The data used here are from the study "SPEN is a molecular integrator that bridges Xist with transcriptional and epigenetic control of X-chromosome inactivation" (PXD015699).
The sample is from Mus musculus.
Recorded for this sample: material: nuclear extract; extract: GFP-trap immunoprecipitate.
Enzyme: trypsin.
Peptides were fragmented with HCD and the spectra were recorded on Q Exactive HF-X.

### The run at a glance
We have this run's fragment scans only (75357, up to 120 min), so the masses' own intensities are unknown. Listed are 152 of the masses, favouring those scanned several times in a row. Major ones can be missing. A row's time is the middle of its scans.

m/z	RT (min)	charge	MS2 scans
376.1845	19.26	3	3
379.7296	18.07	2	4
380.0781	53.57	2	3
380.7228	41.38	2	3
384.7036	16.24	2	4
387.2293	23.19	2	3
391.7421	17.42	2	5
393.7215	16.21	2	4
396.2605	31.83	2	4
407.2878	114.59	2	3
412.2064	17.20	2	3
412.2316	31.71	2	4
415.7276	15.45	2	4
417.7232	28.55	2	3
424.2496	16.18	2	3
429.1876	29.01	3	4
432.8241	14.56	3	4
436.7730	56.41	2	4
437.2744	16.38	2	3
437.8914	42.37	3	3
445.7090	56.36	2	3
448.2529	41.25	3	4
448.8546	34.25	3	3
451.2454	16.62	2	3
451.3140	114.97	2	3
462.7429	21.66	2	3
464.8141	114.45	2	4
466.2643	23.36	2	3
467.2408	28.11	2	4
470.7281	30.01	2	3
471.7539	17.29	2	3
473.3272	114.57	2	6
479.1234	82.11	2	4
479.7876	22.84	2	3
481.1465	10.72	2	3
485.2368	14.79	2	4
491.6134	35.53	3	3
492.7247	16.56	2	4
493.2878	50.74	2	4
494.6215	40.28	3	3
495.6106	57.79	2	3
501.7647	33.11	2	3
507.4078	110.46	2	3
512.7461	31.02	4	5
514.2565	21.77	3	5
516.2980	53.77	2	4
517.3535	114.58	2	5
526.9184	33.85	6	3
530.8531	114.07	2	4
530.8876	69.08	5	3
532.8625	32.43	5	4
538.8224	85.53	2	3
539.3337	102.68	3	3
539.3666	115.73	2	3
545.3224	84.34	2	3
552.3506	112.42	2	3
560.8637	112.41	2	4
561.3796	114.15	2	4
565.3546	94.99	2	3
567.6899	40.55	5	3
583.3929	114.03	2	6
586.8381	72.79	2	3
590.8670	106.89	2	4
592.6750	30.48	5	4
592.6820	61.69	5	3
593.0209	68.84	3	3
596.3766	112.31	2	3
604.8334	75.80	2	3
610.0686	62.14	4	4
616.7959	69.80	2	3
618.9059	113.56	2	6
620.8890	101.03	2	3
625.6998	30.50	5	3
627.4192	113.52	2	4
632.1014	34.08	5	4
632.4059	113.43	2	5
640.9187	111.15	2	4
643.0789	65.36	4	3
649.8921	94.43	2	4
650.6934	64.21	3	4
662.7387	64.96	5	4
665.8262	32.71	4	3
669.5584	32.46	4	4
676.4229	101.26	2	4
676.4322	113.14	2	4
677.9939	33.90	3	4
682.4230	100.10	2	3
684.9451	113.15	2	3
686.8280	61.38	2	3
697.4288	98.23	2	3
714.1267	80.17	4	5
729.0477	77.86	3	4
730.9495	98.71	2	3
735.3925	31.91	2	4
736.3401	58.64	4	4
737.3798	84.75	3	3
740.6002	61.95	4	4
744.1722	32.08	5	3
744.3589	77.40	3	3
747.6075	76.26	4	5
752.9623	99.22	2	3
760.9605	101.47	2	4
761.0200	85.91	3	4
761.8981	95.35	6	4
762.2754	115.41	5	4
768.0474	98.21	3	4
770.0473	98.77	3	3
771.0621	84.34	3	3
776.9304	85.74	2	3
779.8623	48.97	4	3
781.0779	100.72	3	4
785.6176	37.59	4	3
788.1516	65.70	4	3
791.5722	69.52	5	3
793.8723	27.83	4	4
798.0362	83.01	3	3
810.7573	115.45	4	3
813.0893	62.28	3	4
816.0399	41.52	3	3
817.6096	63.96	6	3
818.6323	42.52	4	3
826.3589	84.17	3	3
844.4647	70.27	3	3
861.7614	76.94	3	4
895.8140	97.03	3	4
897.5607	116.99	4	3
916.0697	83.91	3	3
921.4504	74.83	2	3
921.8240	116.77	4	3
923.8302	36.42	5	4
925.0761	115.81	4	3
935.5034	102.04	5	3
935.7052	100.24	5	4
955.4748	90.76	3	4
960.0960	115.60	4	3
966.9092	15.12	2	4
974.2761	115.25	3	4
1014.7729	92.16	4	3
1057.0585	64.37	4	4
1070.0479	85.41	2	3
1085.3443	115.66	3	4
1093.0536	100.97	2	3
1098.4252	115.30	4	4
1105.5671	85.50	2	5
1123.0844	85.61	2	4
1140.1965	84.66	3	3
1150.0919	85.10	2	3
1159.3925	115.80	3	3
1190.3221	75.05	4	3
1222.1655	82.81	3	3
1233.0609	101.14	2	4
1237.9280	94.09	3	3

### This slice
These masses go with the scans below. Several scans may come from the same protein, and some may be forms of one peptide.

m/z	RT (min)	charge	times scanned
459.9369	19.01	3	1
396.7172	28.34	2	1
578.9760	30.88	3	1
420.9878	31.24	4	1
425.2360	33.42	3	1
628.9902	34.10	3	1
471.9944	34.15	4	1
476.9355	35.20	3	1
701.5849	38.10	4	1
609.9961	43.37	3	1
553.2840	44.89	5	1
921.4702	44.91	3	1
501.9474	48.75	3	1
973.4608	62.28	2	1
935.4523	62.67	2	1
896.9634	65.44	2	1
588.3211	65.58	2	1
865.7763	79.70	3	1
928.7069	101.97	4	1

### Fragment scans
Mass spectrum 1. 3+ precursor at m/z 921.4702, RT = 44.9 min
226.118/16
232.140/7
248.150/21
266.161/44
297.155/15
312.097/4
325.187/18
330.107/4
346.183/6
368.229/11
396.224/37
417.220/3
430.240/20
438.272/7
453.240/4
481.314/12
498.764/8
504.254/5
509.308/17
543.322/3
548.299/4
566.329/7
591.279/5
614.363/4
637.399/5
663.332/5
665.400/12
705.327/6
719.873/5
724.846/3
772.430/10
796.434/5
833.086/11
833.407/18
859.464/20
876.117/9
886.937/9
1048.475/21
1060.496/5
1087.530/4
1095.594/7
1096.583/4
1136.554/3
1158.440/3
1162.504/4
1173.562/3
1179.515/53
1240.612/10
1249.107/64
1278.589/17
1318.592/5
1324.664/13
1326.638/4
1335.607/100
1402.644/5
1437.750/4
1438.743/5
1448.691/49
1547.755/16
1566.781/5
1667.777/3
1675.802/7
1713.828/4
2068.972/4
Ions assigned: 430.24 = y4; 543.32 = y5 +L; 614.36 = y6 +A; 772.43 = y8 +GT; 859.46 = y9 +S; 498.76 = y10++ +H; 1095.59 = y11 +V; 548.30 = y11++; 1324.66 = y14 +GGD; 1437.75 = y15 +L; 1566.78 = y16 +E; 1713.83 = y17 +F; 1136.55 = y22++; 1249.11 = y25++ +PGA; 833.09 = y25+++; 266.16 = b2 +HK; 663.33 = b12++; 1438.74 = b13 +L; 719.87 = b13++; 1667.78 = b16 +GGD; 1240.61 = y25-NH3++; 248.15 = b2-H2O; 346.18 = b3-NH3; 226.12 = internal-PGA; 325.19 = internal-PGAV
Peptide candidates:
1. HKPGAVQETTFELGGDVHSGTALPASR | 99%
Probable second peptide in the scan: APQVIGVMQSQNSSAGNR (2+, m/z 922.46): 297.16 = b3; 396.22 = b4; 417.22 = y4; 504.25 = y5; 509.31 = b5; 566.33 = b6; 665.40 = b7; 705.33 = y7; 796.43 = b8; 1048.48 = y10; 1179.52 = y11; 1278.59 = y12; 1335.61 = y13; 1448.69 = y14; 1547.76 = y15

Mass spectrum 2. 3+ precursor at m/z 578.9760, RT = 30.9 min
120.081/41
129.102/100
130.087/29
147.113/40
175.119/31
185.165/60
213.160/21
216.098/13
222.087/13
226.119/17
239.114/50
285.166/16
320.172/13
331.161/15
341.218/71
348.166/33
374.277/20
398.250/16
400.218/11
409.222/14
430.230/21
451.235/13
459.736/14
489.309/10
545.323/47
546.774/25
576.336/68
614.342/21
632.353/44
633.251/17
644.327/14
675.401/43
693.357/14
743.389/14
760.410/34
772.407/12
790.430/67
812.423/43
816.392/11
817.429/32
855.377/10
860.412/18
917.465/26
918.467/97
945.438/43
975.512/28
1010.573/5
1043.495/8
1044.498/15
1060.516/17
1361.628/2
Ions assigned: 147.11 = y1 +K; 374.28 = y3 +KV; 489.31 = y4 +D; 576.34 = y5 +S; 675.40 = y6 +V; 790.43 = y7 +D; 975.51 = y9 +GQ; 285.17 = b2 +QR; 398.25 = b3 +L; 545.32 = b4 +F; 632.35 = b5 +S; 760.41 = b6 +Q; 817.43 = b7 +G; 409.22 = b7++; 1060.52 = b9 +QD; 1361.63 = b12 +VSD; 129.10 = y1-H2O; 130.09 = y1-NH3; 451.24 = y8-NH3++; 614.34 = b5-H2O; 743.39 = b6-NH3; 400.22 = b7-H2O++; 1043.50 = b9-NH3; 216.10 = internal-SQ; 331.16 = internal-SDK; 430.23 = internal-VSDK; 120.08 = Imm-F
Peptide candidates:
1. QRLFSQGQDVSDKVK | 99%
Probable second peptide in the scan: IVEQDTMPPK (2+, m/z 579.30): 213.16 = b2; 341.22 = y3; 816.39 = y7; 945.44 = y8; 1044.50 = y9

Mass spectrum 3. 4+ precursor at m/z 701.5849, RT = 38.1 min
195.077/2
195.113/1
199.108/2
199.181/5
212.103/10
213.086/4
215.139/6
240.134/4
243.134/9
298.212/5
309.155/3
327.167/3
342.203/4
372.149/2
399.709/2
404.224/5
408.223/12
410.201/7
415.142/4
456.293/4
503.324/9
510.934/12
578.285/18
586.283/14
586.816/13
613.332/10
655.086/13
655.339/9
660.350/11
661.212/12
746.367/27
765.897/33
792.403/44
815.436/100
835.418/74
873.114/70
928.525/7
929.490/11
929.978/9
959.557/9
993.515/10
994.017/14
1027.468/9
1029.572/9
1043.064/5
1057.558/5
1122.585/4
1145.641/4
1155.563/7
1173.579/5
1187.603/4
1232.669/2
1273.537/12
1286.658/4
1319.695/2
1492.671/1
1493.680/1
Ions assigned: 503.32 = y4; 959.56 = y9; 1145.64 = y11 +GE; 1232.67 = y12 +S; 1319.70 = y13 +S; 660.35 = y13++; 765.90 = y15++ +PN; 510.93 = y15+++; 613.33 = b5; 1027.47 = b9; 1273.54 = b11 +MD
Peptide candidates:
1. IKDQQPDSDMDPNSSGEGVNSVSIKR | 90%

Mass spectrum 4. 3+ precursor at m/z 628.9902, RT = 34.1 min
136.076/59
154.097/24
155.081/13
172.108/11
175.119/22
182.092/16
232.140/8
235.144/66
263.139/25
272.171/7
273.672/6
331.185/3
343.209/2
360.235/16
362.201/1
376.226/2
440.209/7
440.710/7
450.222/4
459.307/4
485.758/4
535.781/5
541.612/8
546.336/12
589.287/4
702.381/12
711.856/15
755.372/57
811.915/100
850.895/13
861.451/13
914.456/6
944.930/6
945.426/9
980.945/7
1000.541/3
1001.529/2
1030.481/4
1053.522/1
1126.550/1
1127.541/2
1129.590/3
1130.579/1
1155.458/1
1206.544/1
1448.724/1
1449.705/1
Ions assigned: 175.12 = y1 +R; 589.29 = y5; 702.38 = y6 +I; 914.46 = y8 +PD; 535.78 = y9++ +R; 711.86 = y12++ +SQH; 755.37 = y13++ +S; 811.92 = y14++ +L; 541.61 = y14+++; 861.45 = y15++ +V; 263.14 = b2 +YV; 376.23 = b3 +L; 1053.52 = y9-NH3; 235.14 = a2; 136.08 = Imm-Y
Peptide candidates:
1. YVLSSQHRPDISPTER | 99%

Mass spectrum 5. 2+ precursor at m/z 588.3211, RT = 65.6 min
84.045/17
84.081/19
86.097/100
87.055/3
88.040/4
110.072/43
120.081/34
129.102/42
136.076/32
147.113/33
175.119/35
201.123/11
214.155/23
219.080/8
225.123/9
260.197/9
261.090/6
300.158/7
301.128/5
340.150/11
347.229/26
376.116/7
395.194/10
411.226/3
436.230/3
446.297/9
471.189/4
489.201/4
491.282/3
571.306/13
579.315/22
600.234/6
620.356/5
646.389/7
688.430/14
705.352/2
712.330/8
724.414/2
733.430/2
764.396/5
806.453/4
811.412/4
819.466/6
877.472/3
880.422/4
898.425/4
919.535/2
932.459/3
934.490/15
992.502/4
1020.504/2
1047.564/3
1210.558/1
Ions assigned: 147.11 = y1 +K; 260.20 = y2 +I; 347.23 = y3 +S; 446.30 = y4 +V; 688.43 = y6 +EL; 819.47 = y7 +M; 934.49 = y8 +D; 129.10 = y1-H2O; 225.12 = b2-NH3; 340.15 = b3-NH3; 471.19 = b4-NH3; 600.23 = b5-NH3; 712.33 = b6-H2O; 214.16 = a2; 579.32 = precursor-H2O++; 201.12 = internal-SI; 261.09 = internal-ME; 376.12 = internal-DME; 489.20 = internal-LDME; 84.05 = Imm-E-H2O; 84.08 = Imm-K-NH3; 86.10 = Imm-L/I; 88.04 = Imm-D
Peptide candidates:
1. QLDMELVSIK | 99%

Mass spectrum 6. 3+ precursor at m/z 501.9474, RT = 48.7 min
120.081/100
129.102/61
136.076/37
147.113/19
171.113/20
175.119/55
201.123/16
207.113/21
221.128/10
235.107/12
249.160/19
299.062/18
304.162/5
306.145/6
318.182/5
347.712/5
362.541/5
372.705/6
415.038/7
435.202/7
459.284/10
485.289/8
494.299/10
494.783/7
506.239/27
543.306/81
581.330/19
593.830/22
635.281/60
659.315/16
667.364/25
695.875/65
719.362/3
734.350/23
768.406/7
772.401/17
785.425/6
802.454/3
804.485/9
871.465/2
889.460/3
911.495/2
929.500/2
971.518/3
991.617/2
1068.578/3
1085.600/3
Ions assigned: 175.12 = y1 +R; 459.28 = y3 +QR; 802.45 = y6 +TIE; 494.78 = y8++ +SV; 1085.60 = y9 +P; 543.31 = y9++; 593.83 = y10++ +T; 667.36 = y11++ +F; 695.88 = y12++ +G; 171.11 = b2 +LG; 318.18 = b3 +F; 971.52 = y8-NH3; 1068.58 = y9-NH3; 785.43 = b8-H2O; 201.12 = internal-VT; 306.15 = internal-GFT; 120.08 = Imm-F
Peptide candidates:
1. LGFTPSVTIEQRR | 99%
Probable second peptide in the scan: VKEGMNIVEAMER (3+, m/z 502.59): 304.16 = y2; 435.20 = y3; 506.24 = y4; 635.28 = y5; 659.32 = b6; 734.35 = y6; 772.40 = b7; 871.47 = b8

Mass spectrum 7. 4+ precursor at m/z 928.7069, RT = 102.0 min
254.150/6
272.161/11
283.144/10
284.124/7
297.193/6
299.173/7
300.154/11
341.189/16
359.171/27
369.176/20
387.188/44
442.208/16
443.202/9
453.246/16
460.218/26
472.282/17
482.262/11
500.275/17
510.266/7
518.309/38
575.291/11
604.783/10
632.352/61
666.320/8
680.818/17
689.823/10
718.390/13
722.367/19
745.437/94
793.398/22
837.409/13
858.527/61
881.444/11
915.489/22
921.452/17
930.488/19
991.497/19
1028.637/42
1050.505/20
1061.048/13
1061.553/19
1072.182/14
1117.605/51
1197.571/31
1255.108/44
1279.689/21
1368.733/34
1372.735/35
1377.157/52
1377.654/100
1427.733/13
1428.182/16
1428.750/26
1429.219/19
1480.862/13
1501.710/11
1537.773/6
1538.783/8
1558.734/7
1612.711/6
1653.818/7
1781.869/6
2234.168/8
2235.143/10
Ions assigned: 341.19 = y3 +HGK; 575.29 = y5 +SF; 722.37 = y6 +F; 793.40 = y7 +A; 921.45 = y8 +Q; 1050.51 = y9 +E; 1197.57 = y10 +F; 1781.87 = y15; 991.50 = y17++ +TV; 1255.11 = y21++; 1377.16 = y23++ +PF; 272.16 = b3 +SLA; 387.19 = b4 +D; 500.28 = b5 +L; 254.15 = b3-H2O; 369.18 = b4-H2O; 482.26 = b5-H2O; 300.15 = internal-LAD; 359.17 = internal-PNF; 460.22 = internal-PNFT; 1377.65 = y23++ M+1
Peptide candidates:
1. SLADLPNFTPFPDEWTVEDKVLFEQAFSFHGK | 90%

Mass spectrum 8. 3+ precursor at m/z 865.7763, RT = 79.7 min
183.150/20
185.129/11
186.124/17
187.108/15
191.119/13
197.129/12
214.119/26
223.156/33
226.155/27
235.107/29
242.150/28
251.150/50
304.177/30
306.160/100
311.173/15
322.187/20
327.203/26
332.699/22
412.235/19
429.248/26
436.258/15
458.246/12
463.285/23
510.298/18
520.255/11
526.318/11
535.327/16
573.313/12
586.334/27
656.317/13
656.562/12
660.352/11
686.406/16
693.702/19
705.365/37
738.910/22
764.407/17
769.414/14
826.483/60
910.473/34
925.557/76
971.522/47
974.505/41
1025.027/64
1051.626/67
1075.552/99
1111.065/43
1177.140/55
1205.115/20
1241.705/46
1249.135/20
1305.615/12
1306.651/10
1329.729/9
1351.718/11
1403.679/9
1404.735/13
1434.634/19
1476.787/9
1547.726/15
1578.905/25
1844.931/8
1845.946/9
Ions assigned: 306.16 = y2 +MR; 910.47 = y15++; 974.51 = y16++ +Q; 1025.03 = y17++ +T; 1075.55 = y18++ +T; 1111.07 = y19++ +A; 1205.12 = y21++ +ST; 187.11 = b2 +VS
Peptide candidates:
1. VSSTATTQDVIETLAEKFRPDMR | 90%
Probable second peptide in the scan: HLAPPGLHPVPGGVFPVPPAAVVLMK (3+, m/z 866.50): 251.15 = b2; 322.19 = b3; 573.31 = b6; 925.56 = y9; 1578.91 = y16

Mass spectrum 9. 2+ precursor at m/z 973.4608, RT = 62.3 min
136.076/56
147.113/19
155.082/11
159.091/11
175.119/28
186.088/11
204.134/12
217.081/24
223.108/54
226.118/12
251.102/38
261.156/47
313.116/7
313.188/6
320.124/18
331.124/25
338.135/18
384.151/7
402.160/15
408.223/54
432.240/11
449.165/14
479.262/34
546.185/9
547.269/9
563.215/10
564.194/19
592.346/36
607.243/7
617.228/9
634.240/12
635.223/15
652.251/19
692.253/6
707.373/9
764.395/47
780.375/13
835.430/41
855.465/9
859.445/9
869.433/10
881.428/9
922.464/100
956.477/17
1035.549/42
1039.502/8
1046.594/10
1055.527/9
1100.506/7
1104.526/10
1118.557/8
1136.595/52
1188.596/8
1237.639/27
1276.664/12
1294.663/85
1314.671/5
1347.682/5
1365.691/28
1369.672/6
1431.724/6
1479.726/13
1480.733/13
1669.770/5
Ions assigned: 147.11 = y1 +K; 204.13 = y2 +G; 261.16 = y3 +G; 408.22 = y4 +F; 479.26 = y5 +A; 592.35 = y6 +L; 707.37 = y7 +D; 764.40 = y8 +G; 835.43 = y9 +A; 922.46 = y10 +S; 1035.55 = y11 +L; 1136.60 = y12 +T; 1237.64 = y13 +T; 1294.66 = y14 +G; 1365.69 = y15 +A; 251.10 = b2 +SY; 338.14 = b3 +S; 652.25 = b6 +ENA; 1276.66 = y14-H2O; 1347.68 = y15-H2O; 320.12 = b3-H2O; 449.17 = b4-H2O; 563.22 = b5-H2O; 564.19 = b5-NH3; 634.24 = b6-H2O; 692.25 = b7-NH3; 223.11 = a2; 186.09 = internal-NA; 217.08 = internal-SE; 313.12 = internal-SEN-H2O; 331.12 = internal-SEN; 402.16 = internal-SENA; 136.08 = Imm-Y
Peptide candidates:
1. SYSENAGTTLSAGDLAFGGK | 99%

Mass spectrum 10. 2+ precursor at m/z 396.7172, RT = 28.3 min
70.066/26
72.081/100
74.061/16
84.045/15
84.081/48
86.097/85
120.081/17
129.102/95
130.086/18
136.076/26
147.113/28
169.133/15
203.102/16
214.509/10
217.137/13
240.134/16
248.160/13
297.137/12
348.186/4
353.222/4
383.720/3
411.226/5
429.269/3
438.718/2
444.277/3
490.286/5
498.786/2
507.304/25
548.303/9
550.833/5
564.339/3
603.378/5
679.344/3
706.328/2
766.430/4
Ions assigned: none made
Peptide candidates: no peptide assigned

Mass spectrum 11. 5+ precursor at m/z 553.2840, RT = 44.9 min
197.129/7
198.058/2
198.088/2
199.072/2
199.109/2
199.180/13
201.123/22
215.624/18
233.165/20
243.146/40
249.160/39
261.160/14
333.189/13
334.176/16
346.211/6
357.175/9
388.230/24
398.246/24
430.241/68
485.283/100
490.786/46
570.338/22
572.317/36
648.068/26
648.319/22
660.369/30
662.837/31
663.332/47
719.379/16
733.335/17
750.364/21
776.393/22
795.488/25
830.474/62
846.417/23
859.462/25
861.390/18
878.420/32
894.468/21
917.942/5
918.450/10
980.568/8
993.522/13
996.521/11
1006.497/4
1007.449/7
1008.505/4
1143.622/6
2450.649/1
Same neutral mass as scan 1, at another charge and at about the same time. Shared peaks include scan 1's b12++, y4 and y9.
Ions assigned: 333.19 = y3 +ASR; 430.24 = y4 +P; 215.62 = y4++; 859.46 = y9; 996.52 = y10 +H; 662.84 = y14++; 719.38 = y15++ +L; 663.33 = b12++; 357.18 = internal-VQE
Peptide candidates:
1. HKPGAVQETTFELGGDVHSGTALPASR | 60%

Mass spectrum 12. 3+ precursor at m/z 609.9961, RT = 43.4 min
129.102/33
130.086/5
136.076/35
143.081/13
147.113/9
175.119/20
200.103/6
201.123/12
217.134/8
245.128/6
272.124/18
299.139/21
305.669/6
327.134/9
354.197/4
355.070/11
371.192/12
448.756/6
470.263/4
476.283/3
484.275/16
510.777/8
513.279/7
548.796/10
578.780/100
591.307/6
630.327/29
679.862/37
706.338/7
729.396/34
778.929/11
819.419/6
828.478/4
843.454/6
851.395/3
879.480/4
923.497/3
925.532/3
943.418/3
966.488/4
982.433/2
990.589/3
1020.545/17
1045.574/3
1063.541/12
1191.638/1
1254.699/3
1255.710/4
Ions assigned: 175.12 = y1 +R; 448.76 = y8++; 484.28 = y9++ +A; 548.80 = y10++ +E; 630.33 = y11++ +Y; 679.86 = y12++ +V; 729.40 = y13++ +V; 778.93 = y14++ +V; 843.45 = y15++ +E; 143.08 = b2 +AA; 272.12 = b3 +E; 371.19 = b4 +V; 470.26 = b5 +V; 879.48 = y8-NH3; 136.08 = Imm-Y
Peptide candidates:
1. AAEVVVYEAPQPGRVSR | 99%

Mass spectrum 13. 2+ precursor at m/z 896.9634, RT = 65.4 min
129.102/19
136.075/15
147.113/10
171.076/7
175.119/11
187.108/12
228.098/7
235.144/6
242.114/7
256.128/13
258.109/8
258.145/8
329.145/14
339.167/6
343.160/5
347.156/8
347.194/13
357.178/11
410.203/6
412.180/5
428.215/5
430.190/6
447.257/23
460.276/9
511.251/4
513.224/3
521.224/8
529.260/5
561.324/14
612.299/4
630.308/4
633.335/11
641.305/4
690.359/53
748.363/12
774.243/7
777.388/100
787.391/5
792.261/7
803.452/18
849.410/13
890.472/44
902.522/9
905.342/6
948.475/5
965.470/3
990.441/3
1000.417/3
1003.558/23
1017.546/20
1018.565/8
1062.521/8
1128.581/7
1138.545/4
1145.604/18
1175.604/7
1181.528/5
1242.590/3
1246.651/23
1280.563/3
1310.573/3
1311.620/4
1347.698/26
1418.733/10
Ions assigned: 147.11 = y1 +K; 347.19 = y3 +AE; 460.28 = y4 +L; 561.32 = y5 +T; 803.45 = y7 +IE; 902.52 = y8 +V; 1017.55 = y9 +D; 1145.60 = y10 +Q; 1246.65 = y11 +T; 1347.70 = y12 +T; 1418.73 = y13 +A; 187.11 = b2 +VS; 129.10 = y1-H2O; 258.15 = y2-H2O; 1128.58 = y10-NH3; 256.13 = b3-H2O; 357.18 = b4-H2O; 428.22 = b5-H2O; 529.26 = b6-H2O; 630.31 = b7-H2O; 343.16 = internal-QDV; 347.16 = internal-SSTA
Peptide candidates:
1. VSSTATTQDVIETLAEK | 99%

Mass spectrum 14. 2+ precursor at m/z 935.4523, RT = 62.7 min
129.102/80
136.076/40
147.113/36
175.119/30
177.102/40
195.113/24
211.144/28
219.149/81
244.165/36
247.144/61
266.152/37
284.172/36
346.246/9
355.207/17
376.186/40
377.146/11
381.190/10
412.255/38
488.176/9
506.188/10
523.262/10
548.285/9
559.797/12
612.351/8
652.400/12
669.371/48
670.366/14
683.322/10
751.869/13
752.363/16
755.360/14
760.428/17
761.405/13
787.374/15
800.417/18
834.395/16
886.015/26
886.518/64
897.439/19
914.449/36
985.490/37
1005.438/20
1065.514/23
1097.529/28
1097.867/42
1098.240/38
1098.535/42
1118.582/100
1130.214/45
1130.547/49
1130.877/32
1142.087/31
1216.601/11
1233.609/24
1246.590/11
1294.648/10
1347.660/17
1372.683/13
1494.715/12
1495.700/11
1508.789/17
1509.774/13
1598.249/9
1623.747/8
Ions assigned: 147.11 = y1 +K; 346.25 = y3 +KA; 760.43 = y7; 1118.58 = y10 +PNF; 559.80 = y10++; 1233.61 = y11 +D; 1347.66 = y12 +N; 1494.72 = y13 +F; 1623.75 = y14 +E; 247.14 = b2 +FV; 376.19 = b3 +E; 523.26 = b4 +F; 129.10 = y1-H2O; 1216.60 = y11-NH3; 219.15 = a2; 377.15 = internal-FND; 506.19 = internal-EFND
Peptide candidates:
1. FVEFNDPNFGDELKAK | 99%

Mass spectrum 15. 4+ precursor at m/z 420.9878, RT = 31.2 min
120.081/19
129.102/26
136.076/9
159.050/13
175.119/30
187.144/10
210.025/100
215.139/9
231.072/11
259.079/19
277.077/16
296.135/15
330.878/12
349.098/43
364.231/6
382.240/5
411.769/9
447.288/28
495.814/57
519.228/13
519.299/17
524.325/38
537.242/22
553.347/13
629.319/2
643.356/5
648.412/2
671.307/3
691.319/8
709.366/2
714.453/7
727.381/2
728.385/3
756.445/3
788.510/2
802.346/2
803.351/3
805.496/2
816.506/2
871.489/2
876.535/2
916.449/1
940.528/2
Ions assigned: 175.12 = y1 +R; 553.35 = y5; 411.77 = y7++ +LR; 447.29 = y8++ +A; 495.81 = y9++ +P; 330.88 = y9+++; 524.33 = y10++ +G; 382.24 = y11+++ +P; 296.14 = b3 +GTH; 537.24 = b6 +PGS; 691.32 = b8 +PG; 876.54 = y8-NH3; 519.23 = b6-H2O
Peptide candidates:
1. GTHPGSPGPALRPLPAR | 99%

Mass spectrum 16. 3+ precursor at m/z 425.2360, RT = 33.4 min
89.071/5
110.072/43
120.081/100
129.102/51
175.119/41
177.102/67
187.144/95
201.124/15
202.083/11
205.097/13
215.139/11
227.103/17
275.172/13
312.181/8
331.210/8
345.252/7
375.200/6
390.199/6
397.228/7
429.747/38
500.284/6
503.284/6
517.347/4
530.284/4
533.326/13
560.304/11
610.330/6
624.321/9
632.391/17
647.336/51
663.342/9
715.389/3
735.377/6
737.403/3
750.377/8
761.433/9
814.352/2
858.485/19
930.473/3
Ions assigned: 175.12 = y1 +R; 533.33 = y4 +VMK; 632.39 = y5 +V; 761.43 = y6 +E; 858.49 = y7 +P; 429.75 = y7++; 530.28 = y9++ +SN; 215.14 = b2 +TI; 187.14 = a2
Peptide candidates:
1. TISNPEVVMKR | 99%
Probable second peptide in the scan: GFSGLDGAK (2+, m/z 426.22): 205.10 = b2; 275.17 = y3; 390.20 = y4; 503.28 = y5; 560.30 = y6; 647.34 = y7

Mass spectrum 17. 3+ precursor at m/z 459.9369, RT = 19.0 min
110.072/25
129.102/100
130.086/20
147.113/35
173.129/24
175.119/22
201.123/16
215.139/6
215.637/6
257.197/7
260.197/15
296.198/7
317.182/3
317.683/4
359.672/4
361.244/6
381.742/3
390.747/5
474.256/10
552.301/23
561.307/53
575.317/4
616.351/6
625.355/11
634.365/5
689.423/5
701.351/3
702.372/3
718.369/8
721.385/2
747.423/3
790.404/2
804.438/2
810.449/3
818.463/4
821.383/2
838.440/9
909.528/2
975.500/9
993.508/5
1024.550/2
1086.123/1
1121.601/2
Ions assigned: 147.11 = y1 +K; 390.75 = y6++; 909.53 = y7 +E; 1024.55 = y8 +D; 1121.60 = y9 +P; 561.31 = y9++; 625.36 = y10++ +K; 257.20 = b2 +KK; 129.10 = b2++; 616.35 = b10++; 130.09 = y1-NH3; 552.30 = y9-H2O++; 110.07 = Imm-H
Peptide candidates:
1. KKPDELRNLHK | 98%

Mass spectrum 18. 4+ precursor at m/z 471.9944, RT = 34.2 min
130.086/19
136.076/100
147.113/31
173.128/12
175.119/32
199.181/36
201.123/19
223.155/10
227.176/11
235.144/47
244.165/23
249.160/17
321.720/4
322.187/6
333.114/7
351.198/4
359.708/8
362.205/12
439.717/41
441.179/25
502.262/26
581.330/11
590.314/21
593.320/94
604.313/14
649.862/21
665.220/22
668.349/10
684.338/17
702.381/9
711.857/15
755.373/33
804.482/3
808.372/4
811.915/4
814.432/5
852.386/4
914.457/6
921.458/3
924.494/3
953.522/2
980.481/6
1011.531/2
The same neutral mass as scan 4, at another charge and at about the same time. Recurring here: scan 4's y1, y6, y8, y12++, y13++ and y14++.
Ions assigned: 175.12 = y1 +R; 502.26 = y4 +PTE; 702.38 = y6 +IS; 914.46 = y8 +PD; 604.31 = y10++ +HR; 668.35 = y11++ +Q; 711.86 = y12++ +S; 755.37 = y13++ +S; 811.92 = y14++ +L; 235.14 = a2; 136.08 = Imm-Y
Peptide candidates:
1. YVLSSQHRPDISPTER | 99%

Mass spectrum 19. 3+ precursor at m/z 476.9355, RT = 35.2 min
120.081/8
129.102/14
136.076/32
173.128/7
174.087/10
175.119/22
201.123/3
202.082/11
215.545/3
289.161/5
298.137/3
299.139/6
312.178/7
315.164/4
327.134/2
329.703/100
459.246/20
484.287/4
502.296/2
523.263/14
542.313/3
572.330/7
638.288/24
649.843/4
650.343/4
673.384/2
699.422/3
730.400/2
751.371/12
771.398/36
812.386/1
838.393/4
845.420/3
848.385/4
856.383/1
Ions assigned: none made
Peptide candidates: no confident match

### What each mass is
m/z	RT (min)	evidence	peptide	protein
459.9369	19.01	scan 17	KKPDELRNLHK	Dek
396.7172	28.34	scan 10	unlabelled	-
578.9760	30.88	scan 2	QRLFSQGQDVSDKVK	Afdn
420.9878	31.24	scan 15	GTHPGSPGPALRPLPAR	Zfp444
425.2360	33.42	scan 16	TISNPEVVMKR	Afdn
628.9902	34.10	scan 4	YVLSSQHRPDISPTER	Afdn
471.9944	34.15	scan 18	YVLSSQHRPDISPTER	Afdn
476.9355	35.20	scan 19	unlabelled	-
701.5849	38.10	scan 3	IKDQQPDSDMDPNSSGEGVNSVSIKR	Trrap
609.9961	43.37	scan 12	AAEVVVYEAPQPGRVSR	Tprn
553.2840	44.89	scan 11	HKPGAVQETTFELGGDVHSGTALPASR (uncertain)	Afdn, if the peptide is right
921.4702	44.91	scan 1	HKPGAVQETTFELGGDVHSGTALPASR	Afdn
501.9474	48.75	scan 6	LGFTPSVTIEQRR	Trrap
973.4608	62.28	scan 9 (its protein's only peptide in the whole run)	SYSENAGTTLSAGDLAFGGK	Axin1 (rests on one peptide)
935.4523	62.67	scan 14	FVEFNDPNFGDELKAK	Trrap
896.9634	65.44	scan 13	VSSTATTQDVIETLAEK	Afdn
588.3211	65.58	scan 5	QLDMELVSIK	Rcor1
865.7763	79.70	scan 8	VSSTATTQDVIETLAEKFRPDMR	Afdn
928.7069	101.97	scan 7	SLADLPNFTPFPDEWTVEDKVLFEQAFSFHGK	Rcor1 (or a close relative)

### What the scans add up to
- Scans 1, 2, 4, 8, 13, 16 and 18: 6 peptides of Afadin (Afdn, Q9QZQ1). These scans cover residues 62-84, 214-224, 524-550, 644-659 and 1791-1805 of its 1820 residues. Scan 11 may belong here too.
- Scans 3, 6 and 14: 3 peptides of Transformation/transcription domain-associated protein (Trrap, A0A1D5RLL4). These scans cover residues 1757-1772, 1993-2005 and 2022-2047 of its 3859 residues.
- Scans 5 and 7: 2 peptides of REST corepressor 1 (Rcor1, Q8CFE3). These scans cover residues 175-206 and 334-343 of its 480 residues. 1 of the peptides could also come from a close relative.